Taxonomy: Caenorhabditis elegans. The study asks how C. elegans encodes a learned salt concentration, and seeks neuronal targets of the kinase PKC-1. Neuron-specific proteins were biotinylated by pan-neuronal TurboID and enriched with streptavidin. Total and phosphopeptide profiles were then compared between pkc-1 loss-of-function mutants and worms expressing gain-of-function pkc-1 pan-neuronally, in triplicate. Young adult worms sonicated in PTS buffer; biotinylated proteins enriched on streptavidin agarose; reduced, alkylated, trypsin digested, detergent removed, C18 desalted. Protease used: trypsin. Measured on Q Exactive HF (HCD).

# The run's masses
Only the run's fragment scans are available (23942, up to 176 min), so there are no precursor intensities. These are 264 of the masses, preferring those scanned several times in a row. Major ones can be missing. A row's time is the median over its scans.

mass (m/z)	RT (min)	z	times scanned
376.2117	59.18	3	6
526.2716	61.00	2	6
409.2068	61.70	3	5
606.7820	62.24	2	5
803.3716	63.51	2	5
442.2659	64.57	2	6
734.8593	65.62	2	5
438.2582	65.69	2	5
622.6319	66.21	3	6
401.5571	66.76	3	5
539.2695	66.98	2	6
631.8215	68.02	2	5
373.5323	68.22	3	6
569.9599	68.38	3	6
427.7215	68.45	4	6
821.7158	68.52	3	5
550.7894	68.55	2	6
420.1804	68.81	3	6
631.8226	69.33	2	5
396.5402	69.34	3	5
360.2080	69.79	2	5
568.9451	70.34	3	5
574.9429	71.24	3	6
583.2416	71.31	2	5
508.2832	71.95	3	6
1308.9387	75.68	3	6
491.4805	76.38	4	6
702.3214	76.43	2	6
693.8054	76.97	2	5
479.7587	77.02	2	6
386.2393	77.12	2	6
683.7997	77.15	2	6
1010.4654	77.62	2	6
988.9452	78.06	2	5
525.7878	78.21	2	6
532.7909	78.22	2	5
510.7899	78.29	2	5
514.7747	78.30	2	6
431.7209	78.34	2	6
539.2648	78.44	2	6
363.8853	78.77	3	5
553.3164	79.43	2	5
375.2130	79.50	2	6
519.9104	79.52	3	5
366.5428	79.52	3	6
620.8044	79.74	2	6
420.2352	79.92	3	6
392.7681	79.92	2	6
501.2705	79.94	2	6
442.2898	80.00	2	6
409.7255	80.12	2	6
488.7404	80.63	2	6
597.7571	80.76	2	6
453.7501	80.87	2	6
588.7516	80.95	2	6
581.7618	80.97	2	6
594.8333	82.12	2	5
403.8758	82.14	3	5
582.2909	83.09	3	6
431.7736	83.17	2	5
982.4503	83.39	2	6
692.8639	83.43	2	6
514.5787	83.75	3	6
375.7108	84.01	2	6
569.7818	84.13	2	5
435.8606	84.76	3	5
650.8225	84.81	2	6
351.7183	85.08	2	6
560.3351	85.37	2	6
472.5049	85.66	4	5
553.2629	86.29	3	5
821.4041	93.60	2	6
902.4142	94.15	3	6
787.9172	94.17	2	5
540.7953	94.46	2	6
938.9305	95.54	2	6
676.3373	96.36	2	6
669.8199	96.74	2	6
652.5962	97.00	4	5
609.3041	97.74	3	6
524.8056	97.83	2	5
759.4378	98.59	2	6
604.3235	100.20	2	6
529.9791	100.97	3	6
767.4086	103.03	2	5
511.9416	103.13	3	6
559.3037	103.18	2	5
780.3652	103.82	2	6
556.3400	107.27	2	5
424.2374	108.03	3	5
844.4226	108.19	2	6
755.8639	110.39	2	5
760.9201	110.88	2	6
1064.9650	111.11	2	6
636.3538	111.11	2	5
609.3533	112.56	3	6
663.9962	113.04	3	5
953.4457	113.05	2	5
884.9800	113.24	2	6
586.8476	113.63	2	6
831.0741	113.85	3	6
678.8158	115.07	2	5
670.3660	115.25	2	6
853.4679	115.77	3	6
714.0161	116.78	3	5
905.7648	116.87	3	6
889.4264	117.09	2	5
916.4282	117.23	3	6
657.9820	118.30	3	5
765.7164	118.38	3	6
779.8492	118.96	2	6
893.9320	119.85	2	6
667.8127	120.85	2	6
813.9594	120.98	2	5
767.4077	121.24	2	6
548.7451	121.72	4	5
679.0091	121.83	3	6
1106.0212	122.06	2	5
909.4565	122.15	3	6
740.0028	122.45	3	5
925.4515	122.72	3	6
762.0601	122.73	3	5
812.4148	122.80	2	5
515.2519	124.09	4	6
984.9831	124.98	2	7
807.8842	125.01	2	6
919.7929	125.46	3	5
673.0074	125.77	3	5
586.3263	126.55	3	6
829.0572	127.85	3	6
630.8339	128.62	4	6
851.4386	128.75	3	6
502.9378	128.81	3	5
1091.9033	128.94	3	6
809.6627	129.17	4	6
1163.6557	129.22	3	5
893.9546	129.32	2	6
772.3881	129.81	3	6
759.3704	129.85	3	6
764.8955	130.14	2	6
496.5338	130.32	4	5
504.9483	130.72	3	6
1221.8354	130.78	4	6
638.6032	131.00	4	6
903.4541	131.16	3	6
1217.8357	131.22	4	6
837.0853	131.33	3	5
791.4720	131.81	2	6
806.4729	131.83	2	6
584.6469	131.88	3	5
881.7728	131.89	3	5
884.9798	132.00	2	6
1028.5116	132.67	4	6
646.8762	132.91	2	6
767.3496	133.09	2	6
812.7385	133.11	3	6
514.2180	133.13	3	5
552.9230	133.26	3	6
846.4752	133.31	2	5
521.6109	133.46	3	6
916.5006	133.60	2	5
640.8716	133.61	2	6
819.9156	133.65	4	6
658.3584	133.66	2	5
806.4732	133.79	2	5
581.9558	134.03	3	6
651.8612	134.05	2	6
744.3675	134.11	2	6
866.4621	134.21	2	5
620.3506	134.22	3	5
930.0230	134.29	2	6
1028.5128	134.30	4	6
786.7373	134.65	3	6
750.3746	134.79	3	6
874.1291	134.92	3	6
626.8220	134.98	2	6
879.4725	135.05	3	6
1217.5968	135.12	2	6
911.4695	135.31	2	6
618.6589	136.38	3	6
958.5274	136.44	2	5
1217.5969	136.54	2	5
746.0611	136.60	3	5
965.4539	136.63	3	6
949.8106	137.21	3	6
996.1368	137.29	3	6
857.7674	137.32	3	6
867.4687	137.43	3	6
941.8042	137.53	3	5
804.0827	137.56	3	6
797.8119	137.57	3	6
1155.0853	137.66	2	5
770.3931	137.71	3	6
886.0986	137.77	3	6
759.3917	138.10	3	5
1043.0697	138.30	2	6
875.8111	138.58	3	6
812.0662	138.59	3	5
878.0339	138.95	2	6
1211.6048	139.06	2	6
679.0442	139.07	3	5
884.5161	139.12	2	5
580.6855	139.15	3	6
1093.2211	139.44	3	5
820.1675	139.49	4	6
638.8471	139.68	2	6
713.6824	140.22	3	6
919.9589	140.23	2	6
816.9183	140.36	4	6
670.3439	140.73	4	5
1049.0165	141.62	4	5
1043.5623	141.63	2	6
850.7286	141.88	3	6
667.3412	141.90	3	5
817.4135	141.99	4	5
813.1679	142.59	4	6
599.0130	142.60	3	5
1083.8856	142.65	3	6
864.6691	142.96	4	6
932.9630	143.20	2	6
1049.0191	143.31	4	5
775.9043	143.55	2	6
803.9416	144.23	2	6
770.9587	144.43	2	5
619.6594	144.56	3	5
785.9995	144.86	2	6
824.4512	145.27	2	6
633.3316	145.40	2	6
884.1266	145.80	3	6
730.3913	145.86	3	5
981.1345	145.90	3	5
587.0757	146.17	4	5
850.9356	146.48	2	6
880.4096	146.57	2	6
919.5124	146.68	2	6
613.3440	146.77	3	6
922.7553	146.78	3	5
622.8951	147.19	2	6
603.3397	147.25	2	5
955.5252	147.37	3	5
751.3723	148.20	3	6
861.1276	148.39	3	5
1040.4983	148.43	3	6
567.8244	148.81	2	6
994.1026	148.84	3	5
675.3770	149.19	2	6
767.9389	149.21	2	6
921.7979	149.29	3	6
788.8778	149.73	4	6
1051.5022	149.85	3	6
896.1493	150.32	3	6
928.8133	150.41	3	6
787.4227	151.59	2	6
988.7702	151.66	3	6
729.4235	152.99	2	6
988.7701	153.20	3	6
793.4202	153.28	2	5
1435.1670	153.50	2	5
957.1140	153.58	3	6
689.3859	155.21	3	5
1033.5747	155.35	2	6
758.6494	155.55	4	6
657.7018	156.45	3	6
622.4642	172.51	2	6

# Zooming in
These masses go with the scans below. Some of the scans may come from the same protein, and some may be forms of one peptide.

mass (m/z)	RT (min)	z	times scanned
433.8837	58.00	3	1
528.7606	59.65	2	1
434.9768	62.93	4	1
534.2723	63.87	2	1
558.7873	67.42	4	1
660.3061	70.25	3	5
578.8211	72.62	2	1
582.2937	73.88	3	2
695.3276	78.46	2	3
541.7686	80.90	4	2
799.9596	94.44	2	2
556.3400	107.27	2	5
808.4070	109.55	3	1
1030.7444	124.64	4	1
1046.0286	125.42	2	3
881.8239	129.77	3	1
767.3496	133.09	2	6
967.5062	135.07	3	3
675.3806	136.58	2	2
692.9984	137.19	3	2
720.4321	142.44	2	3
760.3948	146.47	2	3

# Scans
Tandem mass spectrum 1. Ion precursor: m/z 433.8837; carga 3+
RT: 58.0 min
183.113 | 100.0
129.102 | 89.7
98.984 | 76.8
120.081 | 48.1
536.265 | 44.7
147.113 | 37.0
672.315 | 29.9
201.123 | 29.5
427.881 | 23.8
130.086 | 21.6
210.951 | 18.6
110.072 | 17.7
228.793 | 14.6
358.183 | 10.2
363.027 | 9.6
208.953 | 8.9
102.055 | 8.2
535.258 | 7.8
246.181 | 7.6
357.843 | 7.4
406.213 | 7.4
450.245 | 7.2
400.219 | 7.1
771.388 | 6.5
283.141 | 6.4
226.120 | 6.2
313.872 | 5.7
Peak identities: 147.113: y1 +K; 246.181: y2 +V; 406.213: y3 +C[+57.0215]; 535.258: y4 +E; 672.315: y5 +H; 771.388: y6 +V; 450.245: y7²⁺ +K; 536.265: y9²⁺ +GD; 129.102: y1-H2O; 130.086: y1-NH3; 102.055: a1; 201.123: a2; 427.881: precursor-H2O³⁺; 400.219: internal VGDK; 110.072: Imm-H
Possible identities: {"EVGDKVHEC[+57.0215]VK": "99%"}

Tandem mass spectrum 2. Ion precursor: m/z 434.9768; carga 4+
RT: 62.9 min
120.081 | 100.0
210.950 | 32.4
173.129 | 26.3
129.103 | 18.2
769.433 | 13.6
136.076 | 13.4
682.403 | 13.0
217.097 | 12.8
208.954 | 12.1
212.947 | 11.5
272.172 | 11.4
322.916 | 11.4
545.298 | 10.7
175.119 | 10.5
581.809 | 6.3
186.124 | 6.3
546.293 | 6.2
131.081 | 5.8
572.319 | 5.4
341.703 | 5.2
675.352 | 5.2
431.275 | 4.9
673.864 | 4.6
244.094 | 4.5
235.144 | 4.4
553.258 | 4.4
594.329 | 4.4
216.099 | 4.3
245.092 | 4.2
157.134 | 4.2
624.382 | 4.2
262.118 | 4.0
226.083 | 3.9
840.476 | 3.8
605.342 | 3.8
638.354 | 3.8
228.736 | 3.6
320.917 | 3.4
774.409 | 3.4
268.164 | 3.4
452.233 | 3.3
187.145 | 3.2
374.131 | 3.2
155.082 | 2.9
Peak identities: 175.119: y1 +R; 272.172: y2 +P; 682.403: y6; 341.703: y6²⁺; 769.433: y7 +S; 840.476: y8 +A; 546.293: y10²⁺ +NH; 581.809: y11²⁺ +A; 638.354: y12²⁺ +L; 673.864: y13²⁺ +A; 262.118: b2 +FN; 245.092: b2-NH3; 374.131: b3-NH3; 155.082: internal PG; 216.099: internal NE-CO; 226.083: internal NE-H2O; 244.094: internal NE; 120.081: Imm-F
Possible identities: {"FNEALANHASPGQKPR": "99%"}

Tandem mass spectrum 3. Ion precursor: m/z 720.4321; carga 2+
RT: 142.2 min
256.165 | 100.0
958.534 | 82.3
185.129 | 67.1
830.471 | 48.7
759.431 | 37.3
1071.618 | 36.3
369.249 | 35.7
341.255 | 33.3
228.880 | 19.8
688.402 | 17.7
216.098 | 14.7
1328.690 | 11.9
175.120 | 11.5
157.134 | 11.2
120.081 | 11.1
Peak identities: 175.120: y1 +R; 688.402: y6; 759.431: y7 +A; 830.471: y8 +A; 958.534: y9 +Q; 1071.618: y10 +L; 185.129: b2 +LA; 256.165: b3 +A; 369.249: b4 +L; 157.134: a2; 341.255: a4
Possible identities: {"LAALLQAAALELSR": "99%"}

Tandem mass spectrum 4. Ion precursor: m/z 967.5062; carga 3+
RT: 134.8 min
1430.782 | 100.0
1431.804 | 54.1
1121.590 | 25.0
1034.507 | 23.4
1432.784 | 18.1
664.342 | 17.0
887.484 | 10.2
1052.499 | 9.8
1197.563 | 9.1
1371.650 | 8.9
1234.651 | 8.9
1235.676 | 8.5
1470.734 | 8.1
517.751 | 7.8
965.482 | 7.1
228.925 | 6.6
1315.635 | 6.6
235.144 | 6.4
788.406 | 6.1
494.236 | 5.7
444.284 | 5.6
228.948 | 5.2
Peak identities: 444.284: y4; 788.406: y7 +NTE; 887.484: y8 +V; 1121.590: y10 +SF; 1234.651: y11 +I; 1430.782: y13 +PV; 494.236: b4; 664.342: b6 +AV; 965.482: b9 +TEA; 1052.499: b10 +S; 1371.650: b13 +YVG; 1470.734: b14 +V; 1034.507: b10-H2O; 517.751: b10-H2O²⁺; 1197.563: b11-H2O
Possible identities: {"IDHQAVTEASYVGVPVISFVNTESPLK": "90%"}

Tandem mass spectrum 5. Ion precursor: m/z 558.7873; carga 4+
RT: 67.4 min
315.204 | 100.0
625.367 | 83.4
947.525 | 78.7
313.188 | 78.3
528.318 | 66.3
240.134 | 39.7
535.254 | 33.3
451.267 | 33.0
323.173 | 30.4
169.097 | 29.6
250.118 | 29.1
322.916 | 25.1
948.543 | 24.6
Peak identities: 315.204: y3 +PAK; 528.318: y6 +AAA; 625.367: y7 +P; 313.188: y7²⁺; 947.525: y11; 535.254: b4; 250.118: a2; 169.097: internal PA; 240.134: internal APA; 323.173: internal PGPA
Possible identities: {"NYKEVTGSDYKPGPAPAAAPAK": "60%"}

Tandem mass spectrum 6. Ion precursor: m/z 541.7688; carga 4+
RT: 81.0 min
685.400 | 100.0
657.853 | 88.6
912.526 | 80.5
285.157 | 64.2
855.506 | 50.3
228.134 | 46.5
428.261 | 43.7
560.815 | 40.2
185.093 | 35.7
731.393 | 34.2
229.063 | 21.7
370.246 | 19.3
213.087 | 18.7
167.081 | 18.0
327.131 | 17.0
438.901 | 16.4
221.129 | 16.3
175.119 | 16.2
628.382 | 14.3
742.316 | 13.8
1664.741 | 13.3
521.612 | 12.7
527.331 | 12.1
Peak identities: no ion series assigned
Possible identities: no peptide assigned

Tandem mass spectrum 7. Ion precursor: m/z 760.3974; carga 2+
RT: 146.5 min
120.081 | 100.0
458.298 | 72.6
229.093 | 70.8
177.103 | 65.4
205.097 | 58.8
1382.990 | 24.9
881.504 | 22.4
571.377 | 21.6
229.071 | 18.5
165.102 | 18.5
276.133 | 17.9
Peak identities: 458.298: y4; 571.377: y5 +L; 881.504: y7 +YF; 205.097: b2 +GF; 276.133: b3 +A; 177.103: a2; 120.081: Imm-F
Possible identities: {"GFADFTYFLPITK": "90%"}

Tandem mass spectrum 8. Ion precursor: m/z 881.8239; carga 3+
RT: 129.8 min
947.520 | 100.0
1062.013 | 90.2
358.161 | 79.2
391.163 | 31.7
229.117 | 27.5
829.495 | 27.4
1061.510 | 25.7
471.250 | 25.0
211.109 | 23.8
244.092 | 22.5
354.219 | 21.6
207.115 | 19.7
Peak identities: 947.520: y9; 229.117: b2 +[+42.0106]-SV; 358.161: b3 +E; 471.250: b4 +I; 211.109: b2-H2O
Possible identities: {"[+42.0106]-SVEIAQLNKLDTTKLPEASVAFVK": "60%"}

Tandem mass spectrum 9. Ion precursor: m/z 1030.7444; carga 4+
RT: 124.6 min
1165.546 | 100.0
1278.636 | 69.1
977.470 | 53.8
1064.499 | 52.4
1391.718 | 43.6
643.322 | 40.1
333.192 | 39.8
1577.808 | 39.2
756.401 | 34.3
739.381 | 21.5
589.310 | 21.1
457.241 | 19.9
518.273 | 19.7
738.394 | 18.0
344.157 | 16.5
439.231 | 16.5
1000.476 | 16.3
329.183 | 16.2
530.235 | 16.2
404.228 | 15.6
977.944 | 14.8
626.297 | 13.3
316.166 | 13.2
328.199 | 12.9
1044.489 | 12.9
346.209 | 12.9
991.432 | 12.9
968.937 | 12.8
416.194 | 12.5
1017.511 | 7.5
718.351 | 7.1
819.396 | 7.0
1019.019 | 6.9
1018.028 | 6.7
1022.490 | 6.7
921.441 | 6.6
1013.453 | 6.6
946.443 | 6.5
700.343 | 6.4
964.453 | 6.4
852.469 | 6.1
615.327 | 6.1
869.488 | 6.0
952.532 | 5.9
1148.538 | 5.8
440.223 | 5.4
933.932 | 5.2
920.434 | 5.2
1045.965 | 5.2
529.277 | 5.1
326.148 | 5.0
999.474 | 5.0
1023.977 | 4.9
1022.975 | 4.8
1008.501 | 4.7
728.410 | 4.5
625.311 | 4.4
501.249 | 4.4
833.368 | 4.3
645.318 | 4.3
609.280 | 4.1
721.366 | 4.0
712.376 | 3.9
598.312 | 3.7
Peak identities: no ion series assigned
Possible identities: none found

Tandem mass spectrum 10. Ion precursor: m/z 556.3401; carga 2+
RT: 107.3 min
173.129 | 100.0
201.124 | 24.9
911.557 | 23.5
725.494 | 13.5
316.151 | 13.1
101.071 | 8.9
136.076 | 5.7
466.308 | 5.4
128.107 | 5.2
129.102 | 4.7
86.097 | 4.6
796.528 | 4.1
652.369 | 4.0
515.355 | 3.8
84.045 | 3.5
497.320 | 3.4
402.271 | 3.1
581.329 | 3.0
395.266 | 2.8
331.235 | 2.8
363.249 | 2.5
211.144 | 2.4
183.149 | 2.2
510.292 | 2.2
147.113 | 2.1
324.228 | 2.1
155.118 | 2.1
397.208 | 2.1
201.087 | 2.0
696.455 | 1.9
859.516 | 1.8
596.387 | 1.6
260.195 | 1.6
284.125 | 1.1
Peak identities: 147.113: y1 +K; 260.195: y2 +I; 331.235: y3 +A; 402.271: y4 +A; 515.355: y5 +L; 725.494: y7 +PI; 363.249: y7²⁺; 796.528: y8 +A; 911.557: y9 +D; 201.124: b2 +TV; 316.151: b3 +D; 129.102: y1-H2O; 173.129: a2; 183.149: internal PI-CO; 211.144: internal PI; 284.125: internal DAP; 324.228: internal PIL; 395.266: internal APIL; 397.208: internal DAPI; 86.097: Imm-L/I
Possible identities: {"TVDAPILAAIK": "99%"}

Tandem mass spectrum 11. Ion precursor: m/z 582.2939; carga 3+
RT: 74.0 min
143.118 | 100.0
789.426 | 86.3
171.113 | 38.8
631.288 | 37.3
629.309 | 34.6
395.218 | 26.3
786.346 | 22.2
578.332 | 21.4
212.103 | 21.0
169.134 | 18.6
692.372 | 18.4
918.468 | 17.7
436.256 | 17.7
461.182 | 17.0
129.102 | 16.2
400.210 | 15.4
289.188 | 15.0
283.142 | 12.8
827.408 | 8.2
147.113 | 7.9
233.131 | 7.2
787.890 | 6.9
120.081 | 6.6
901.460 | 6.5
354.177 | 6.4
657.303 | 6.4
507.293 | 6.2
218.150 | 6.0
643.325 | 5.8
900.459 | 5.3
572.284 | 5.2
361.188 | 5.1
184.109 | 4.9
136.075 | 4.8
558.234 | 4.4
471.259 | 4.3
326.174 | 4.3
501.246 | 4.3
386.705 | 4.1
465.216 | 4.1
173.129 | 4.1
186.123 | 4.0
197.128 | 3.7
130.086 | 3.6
Peak identities: 147.113: y1 +K; 218.150: y2 +A; 289.188: y3 +A; 436.256: y4 +F; 507.293: y5 +A; 578.332: y6 +A; 692.372: y7 +N; 789.426: y8 +P; 395.218: y8²⁺; 918.468: y9 +E; 787.890: y15²⁺; 171.113: b2 +AV; 471.259: b5 +GKD; 631.288: b6 +C[+57.0215]; 827.408: b8 +PV; 129.102: y1-H2O; 130.086: y1-NH3; 386.705: y8-NH3²⁺; 900.459: y9-H2O; 143.118: a2; 169.134: internal PV-CO; 184.109: internal PN-CO; 186.123: internal GK; 197.128: internal PV; 212.103: internal PN; 283.142: internal PNA; 326.174: internal PVE; 354.177: internal PNAA; 361.188: internal AAFA; 461.182: internal GKDC[+57.0215]; 501.246: internal PNAAF; 572.284: internal PNAAFA; 120.081: Imm-F
Possible identities: {"AVGKDC[+57.0215]PVEPNAAFAAK": "99%"}

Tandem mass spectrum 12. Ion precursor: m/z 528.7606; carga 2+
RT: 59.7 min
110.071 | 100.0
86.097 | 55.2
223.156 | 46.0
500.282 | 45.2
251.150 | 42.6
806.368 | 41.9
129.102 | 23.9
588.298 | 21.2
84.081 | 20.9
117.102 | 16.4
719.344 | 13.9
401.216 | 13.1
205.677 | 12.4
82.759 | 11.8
Peak identities: 719.344: y6; 806.368: y7 +S; 251.150: b2 +HL; 129.102: y1-H2O; 223.156: a2; 84.081: Imm-K-NH3; 86.097: Imm-L/I; 110.071: Imm-H
Possible identities: {"HLSPSQMEK": "90%"}

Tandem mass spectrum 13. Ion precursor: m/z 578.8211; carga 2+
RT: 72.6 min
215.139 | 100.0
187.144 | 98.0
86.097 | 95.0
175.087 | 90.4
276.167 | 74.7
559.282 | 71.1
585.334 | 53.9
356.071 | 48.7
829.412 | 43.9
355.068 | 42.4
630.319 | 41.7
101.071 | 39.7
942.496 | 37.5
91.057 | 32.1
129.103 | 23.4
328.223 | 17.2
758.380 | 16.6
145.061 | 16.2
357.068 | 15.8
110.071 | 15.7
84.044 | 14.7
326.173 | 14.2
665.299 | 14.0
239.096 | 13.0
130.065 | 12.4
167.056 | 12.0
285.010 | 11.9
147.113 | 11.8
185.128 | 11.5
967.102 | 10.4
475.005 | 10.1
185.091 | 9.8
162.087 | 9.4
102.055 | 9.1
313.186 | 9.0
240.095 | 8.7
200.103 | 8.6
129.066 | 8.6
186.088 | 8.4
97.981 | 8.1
Peak identities: 276.167: y2 +TR; 559.282: y5 +PAD; 630.319: y6 +A; 758.380: y7 +Q; 829.412: y8 +A; 942.496: y9 +L; 215.139: b2 +TL; 328.223: b3 +L; 187.144: a2; 185.128: internal LA; 200.103: internal AQ; 313.186: internal LAQ; 84.044: Imm-Q-NH3; 86.097: Imm-L/I; 101.071: Imm-Q
Possible identities: {"TLLAQAPADTR": "99%"}

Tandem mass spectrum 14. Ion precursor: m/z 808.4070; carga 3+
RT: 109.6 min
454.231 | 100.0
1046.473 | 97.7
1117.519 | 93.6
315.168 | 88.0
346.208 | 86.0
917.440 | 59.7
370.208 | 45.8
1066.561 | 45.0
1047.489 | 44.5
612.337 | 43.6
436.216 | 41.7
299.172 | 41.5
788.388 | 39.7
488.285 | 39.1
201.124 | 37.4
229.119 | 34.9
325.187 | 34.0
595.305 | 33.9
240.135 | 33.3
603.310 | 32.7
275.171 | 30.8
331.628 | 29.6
Peak identities: 275.171: y2 +QK; 346.208: y3 +A; 488.285: y5 +AA; 603.310: y6 +D; 788.388: y8 +NA; 917.440: y9 +E; 1046.473: y10 +E; 1117.519: y11 +A; 299.172: b3 +LAN; 370.208: b4 +A; 612.337: b6 +LE; 595.305: b6-NH3; 201.124: internal VE-CO; 229.119: internal VE; 325.187: internal PGAV; 454.231: internal PGAVE
Possible identities: {"LANALEPGAVEVAAAEENADAAAQK": "90%"}

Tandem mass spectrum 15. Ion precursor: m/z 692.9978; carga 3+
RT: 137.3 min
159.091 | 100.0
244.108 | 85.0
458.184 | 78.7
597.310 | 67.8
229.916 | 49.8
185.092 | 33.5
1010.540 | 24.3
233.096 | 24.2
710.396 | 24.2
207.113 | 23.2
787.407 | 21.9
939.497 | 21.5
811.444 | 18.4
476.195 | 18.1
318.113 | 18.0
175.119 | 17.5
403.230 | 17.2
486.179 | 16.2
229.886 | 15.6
Peak identities: 175.119: y1 +R; 403.230: y3 +LD; 597.310: y5 +GH; 710.396: y6 +I; 811.444: y7 +T; 939.497: y8 +Q; 1010.540: y9 +A; 787.407: y14²⁺; 318.113: b3 +EMG; 486.179: b4-H2O; 233.096: a2; 244.108: internal GW; 159.091: Imm-W
Possible identities: {"EMGWIADTYAQTIGHLDR": "99%"}

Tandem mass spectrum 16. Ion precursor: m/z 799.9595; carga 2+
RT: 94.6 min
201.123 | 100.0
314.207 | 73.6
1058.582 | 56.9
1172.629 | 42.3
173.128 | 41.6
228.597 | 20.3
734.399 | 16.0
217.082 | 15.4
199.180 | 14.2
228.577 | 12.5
Peak identities: 734.399: y7; 1058.582: y10 +PNI; 1172.629: y11 +N; 201.123: b2 +TV; 314.207: b3 +L; 173.128: a2
Possible identities: {"TVLINPNIATVQTSK": "90%"}

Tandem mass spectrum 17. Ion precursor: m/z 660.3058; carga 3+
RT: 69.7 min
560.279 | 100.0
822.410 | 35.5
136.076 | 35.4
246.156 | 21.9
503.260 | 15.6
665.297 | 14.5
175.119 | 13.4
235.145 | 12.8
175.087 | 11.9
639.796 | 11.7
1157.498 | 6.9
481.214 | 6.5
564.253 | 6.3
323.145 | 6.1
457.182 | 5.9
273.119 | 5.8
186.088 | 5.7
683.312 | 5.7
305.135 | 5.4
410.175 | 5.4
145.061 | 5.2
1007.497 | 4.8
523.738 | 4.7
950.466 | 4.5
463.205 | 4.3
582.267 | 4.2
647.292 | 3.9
Peak identities: no ion series assigned
Possible identities: unidentified

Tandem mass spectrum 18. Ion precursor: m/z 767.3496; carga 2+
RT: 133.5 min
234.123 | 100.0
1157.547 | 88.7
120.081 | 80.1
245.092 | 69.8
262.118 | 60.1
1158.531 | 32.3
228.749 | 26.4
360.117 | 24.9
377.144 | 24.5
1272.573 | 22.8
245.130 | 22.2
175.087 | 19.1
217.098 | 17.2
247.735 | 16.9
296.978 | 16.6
Peak identities: 1157.547: y9; 1272.573: y10 +D; 262.118: b2 +NF; 377.144: b3 +D; 245.092: b2-NH3; 360.117: b3-NH3; 234.123: a2; 245.130: internal PF; 120.081: Imm-F
Possible identities: {"NFDPFTELMYEK": "60%"}

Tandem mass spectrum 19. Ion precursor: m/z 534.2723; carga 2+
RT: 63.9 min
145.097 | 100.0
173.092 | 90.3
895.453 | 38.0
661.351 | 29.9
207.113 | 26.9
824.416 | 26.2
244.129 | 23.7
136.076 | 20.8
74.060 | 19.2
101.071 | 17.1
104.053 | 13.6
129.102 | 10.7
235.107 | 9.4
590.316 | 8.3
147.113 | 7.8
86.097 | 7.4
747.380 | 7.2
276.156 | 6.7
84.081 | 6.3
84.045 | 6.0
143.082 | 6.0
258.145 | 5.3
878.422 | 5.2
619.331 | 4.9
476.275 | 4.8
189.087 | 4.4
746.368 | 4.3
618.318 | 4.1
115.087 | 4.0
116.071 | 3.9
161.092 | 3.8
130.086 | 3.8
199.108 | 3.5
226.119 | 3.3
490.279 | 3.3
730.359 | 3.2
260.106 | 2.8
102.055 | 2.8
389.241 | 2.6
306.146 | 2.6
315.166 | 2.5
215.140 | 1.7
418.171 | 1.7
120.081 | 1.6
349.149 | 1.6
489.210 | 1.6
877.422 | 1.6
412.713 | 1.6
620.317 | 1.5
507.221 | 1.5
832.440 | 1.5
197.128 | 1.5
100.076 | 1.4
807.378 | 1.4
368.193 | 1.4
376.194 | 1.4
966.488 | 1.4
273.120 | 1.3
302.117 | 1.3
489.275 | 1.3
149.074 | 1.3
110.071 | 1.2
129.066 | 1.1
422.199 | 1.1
Peak identities: 147.113: y1 +K; 276.156: y2 +E; 389.241: y3 +I; 476.275: y4 +S; 590.316: y5 +N; 661.351: y6 +A; 824.416: y7 +Y; 412.713: y7²⁺; 895.453: y8 +A; 966.488: y9 +A; 173.092: b2 +TA; 244.129: b3 +A; 129.102: y1-H2O; 130.086: y1-NH3; 258.145: y2-H2O; 878.422: y8-NH3; 226.119: b3-H2O; 74.060: a1; 145.097: a2; 115.087: internal AA-CO; 143.082: internal AA; 207.113: internal AY-CO; 235.107: internal AY; 273.120: internal ANS; 306.146: internal AAY; 315.166: internal NSI; 349.149: internal YAN; 84.045: Imm-E-H2O; 84.081: Imm-K-NH3; 86.097: Imm-L/I; 102.055: Imm-E; 136.076: Imm-Y
Possible identities: {"TAAYANSIEK": "99%"}
Probably mixed in: STMQELNSR, 2+, precursor 533.25. Ions: 189.087: b2; 376.194: y3; 489.275: y4; 618.318: y5; 877.422: y7

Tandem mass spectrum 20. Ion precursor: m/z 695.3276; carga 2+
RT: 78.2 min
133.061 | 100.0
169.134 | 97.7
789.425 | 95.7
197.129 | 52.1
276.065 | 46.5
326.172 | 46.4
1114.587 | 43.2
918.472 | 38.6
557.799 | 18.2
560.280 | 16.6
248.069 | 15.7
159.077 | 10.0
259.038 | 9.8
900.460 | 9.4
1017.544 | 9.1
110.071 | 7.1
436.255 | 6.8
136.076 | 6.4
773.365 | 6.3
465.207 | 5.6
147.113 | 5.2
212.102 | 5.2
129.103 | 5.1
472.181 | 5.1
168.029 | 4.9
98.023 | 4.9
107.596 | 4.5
Relative to scan 11, this peptide measures about 355.22 Da lighter. Recurring here: that scan's y1, y4, y8 and y9. Moved by the same mass: scan 11's b6 to 276.065 (b2 here), b8 to 472.181 (b4 here).
Peak identities: 147.113: y1 +K; 436.255: y4 +FAA; 789.425: y8; 918.472: y9 +E; 1017.544: y10 +V; 1114.587: y11 +P; 557.799: y11²⁺; 276.065: b2 +DC[+57.0215]; 472.181: b4 +PV; 129.103: y1-H2O; 900.460: y9-H2O; 248.069: a2; 169.134: internal PV-CO; 197.129: internal PV; 212.102: internal PN; 326.172: internal PVE
Possible identities: {"DC[+57.0215]PVEPNAAFAAK": "99%"}

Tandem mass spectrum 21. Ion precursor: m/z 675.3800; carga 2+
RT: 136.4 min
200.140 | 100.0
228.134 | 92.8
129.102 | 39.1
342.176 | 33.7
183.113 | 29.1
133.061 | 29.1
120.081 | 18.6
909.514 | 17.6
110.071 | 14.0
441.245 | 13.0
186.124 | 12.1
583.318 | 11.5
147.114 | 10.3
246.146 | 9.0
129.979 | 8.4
Peak identities: 133.061: y1 +N; 246.146: y2 +L; 583.318: y5 +HSL; 909.514: y9; 228.134: b2 +NL; 342.176: b3 +N; 441.245: b4 +V; 200.140: a2; 110.071: Imm-H
Possible identities: {"NLNVGAVVHSLLN": "99%"}

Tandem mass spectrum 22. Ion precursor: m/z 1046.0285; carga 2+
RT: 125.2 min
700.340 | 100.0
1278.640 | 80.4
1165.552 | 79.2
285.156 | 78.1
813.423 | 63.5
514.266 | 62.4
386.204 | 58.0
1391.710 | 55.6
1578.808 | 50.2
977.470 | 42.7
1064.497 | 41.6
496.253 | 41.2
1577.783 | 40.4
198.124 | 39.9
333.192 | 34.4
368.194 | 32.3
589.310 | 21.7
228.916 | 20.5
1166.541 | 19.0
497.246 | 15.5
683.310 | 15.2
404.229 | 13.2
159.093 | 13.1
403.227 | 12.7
Peak identities: no ion series assigned
Possible identities: none found

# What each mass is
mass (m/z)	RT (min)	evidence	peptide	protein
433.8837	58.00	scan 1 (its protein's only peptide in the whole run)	EVGDKVHEC[+57.0215]VK	ZC412.3 (rests on one peptide)
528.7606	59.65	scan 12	HLSPSQMEK	icl-1
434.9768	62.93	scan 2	FNEALANHASPGQKPR	SRP54-type proteins GTP-binding domain-containing protein (G4RYA5)
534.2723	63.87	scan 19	TAAYANSIEK	gdh-1
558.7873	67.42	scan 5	NYKEVTGSDYKPGPAPAAAPAK (uncertain)	ears-1, if the peptide is right
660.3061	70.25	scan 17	unlabelled	-
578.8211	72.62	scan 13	TLLAQAPADTR	ifb-2
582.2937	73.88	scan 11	AVGKDC[+57.0215]PVEPNAAFAAK	gdh-1
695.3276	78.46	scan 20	DC[+57.0215]PVEPNAAFAAK	gdh-1
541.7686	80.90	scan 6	unlabelled	-
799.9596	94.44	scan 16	TVLINPNIATVQTSK	pyr-1
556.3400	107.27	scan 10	TVDAPILAAIK	rpl-6
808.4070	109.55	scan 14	LANALEPGAVEVAAAEENADAAAQK	chdp-1
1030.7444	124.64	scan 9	unlabelled	-
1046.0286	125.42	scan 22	unlabelled	-
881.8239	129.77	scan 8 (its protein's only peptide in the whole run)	[+42.0106]-SVEIAQLNKLDTTKLPEASVAFVK (uncertain)	C01B10.11, if the peptide is right (rests on one peptide)
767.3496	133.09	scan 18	NFDPFTELMYEK (uncertain)	gdh-1, if the peptide is right
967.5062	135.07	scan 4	IDHQAVTEASYVGVPVISFVNTESPLK	rps-0
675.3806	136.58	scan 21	NLNVGAVVHSLLN	SRP54-type proteins GTP-binding domain-containing protein (G4RYA5)
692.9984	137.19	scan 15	EMGWIADTYAQTIGHLDR	gdh-1
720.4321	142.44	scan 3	LAALLQAAALELSR	unc-116
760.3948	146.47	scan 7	GFADFTYFLPITK	pyr-1

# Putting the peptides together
- Scans 2 and 21: 2 peptides of SRP54-type proteins GTP-binding domain-containing protein (CELE_F38A1.8, G4RYA5). These scans cover residues 553-568 and 613-625 of its 625 residues.
- Scans 7 and 16: 2 peptides of Multifunctional protein pyr-1 (pyr-1, Q18990). These scans cover residues 427-454 of its 2198 residues.
- Scans 11, 15, 19 and 20: 4 peptides of Glutamate dehydrogenase (gdh-1, Q23621). These scans cover residues 210-227, 458-474 and 514-523 of its 536 residues. Scan 18 may belong here too.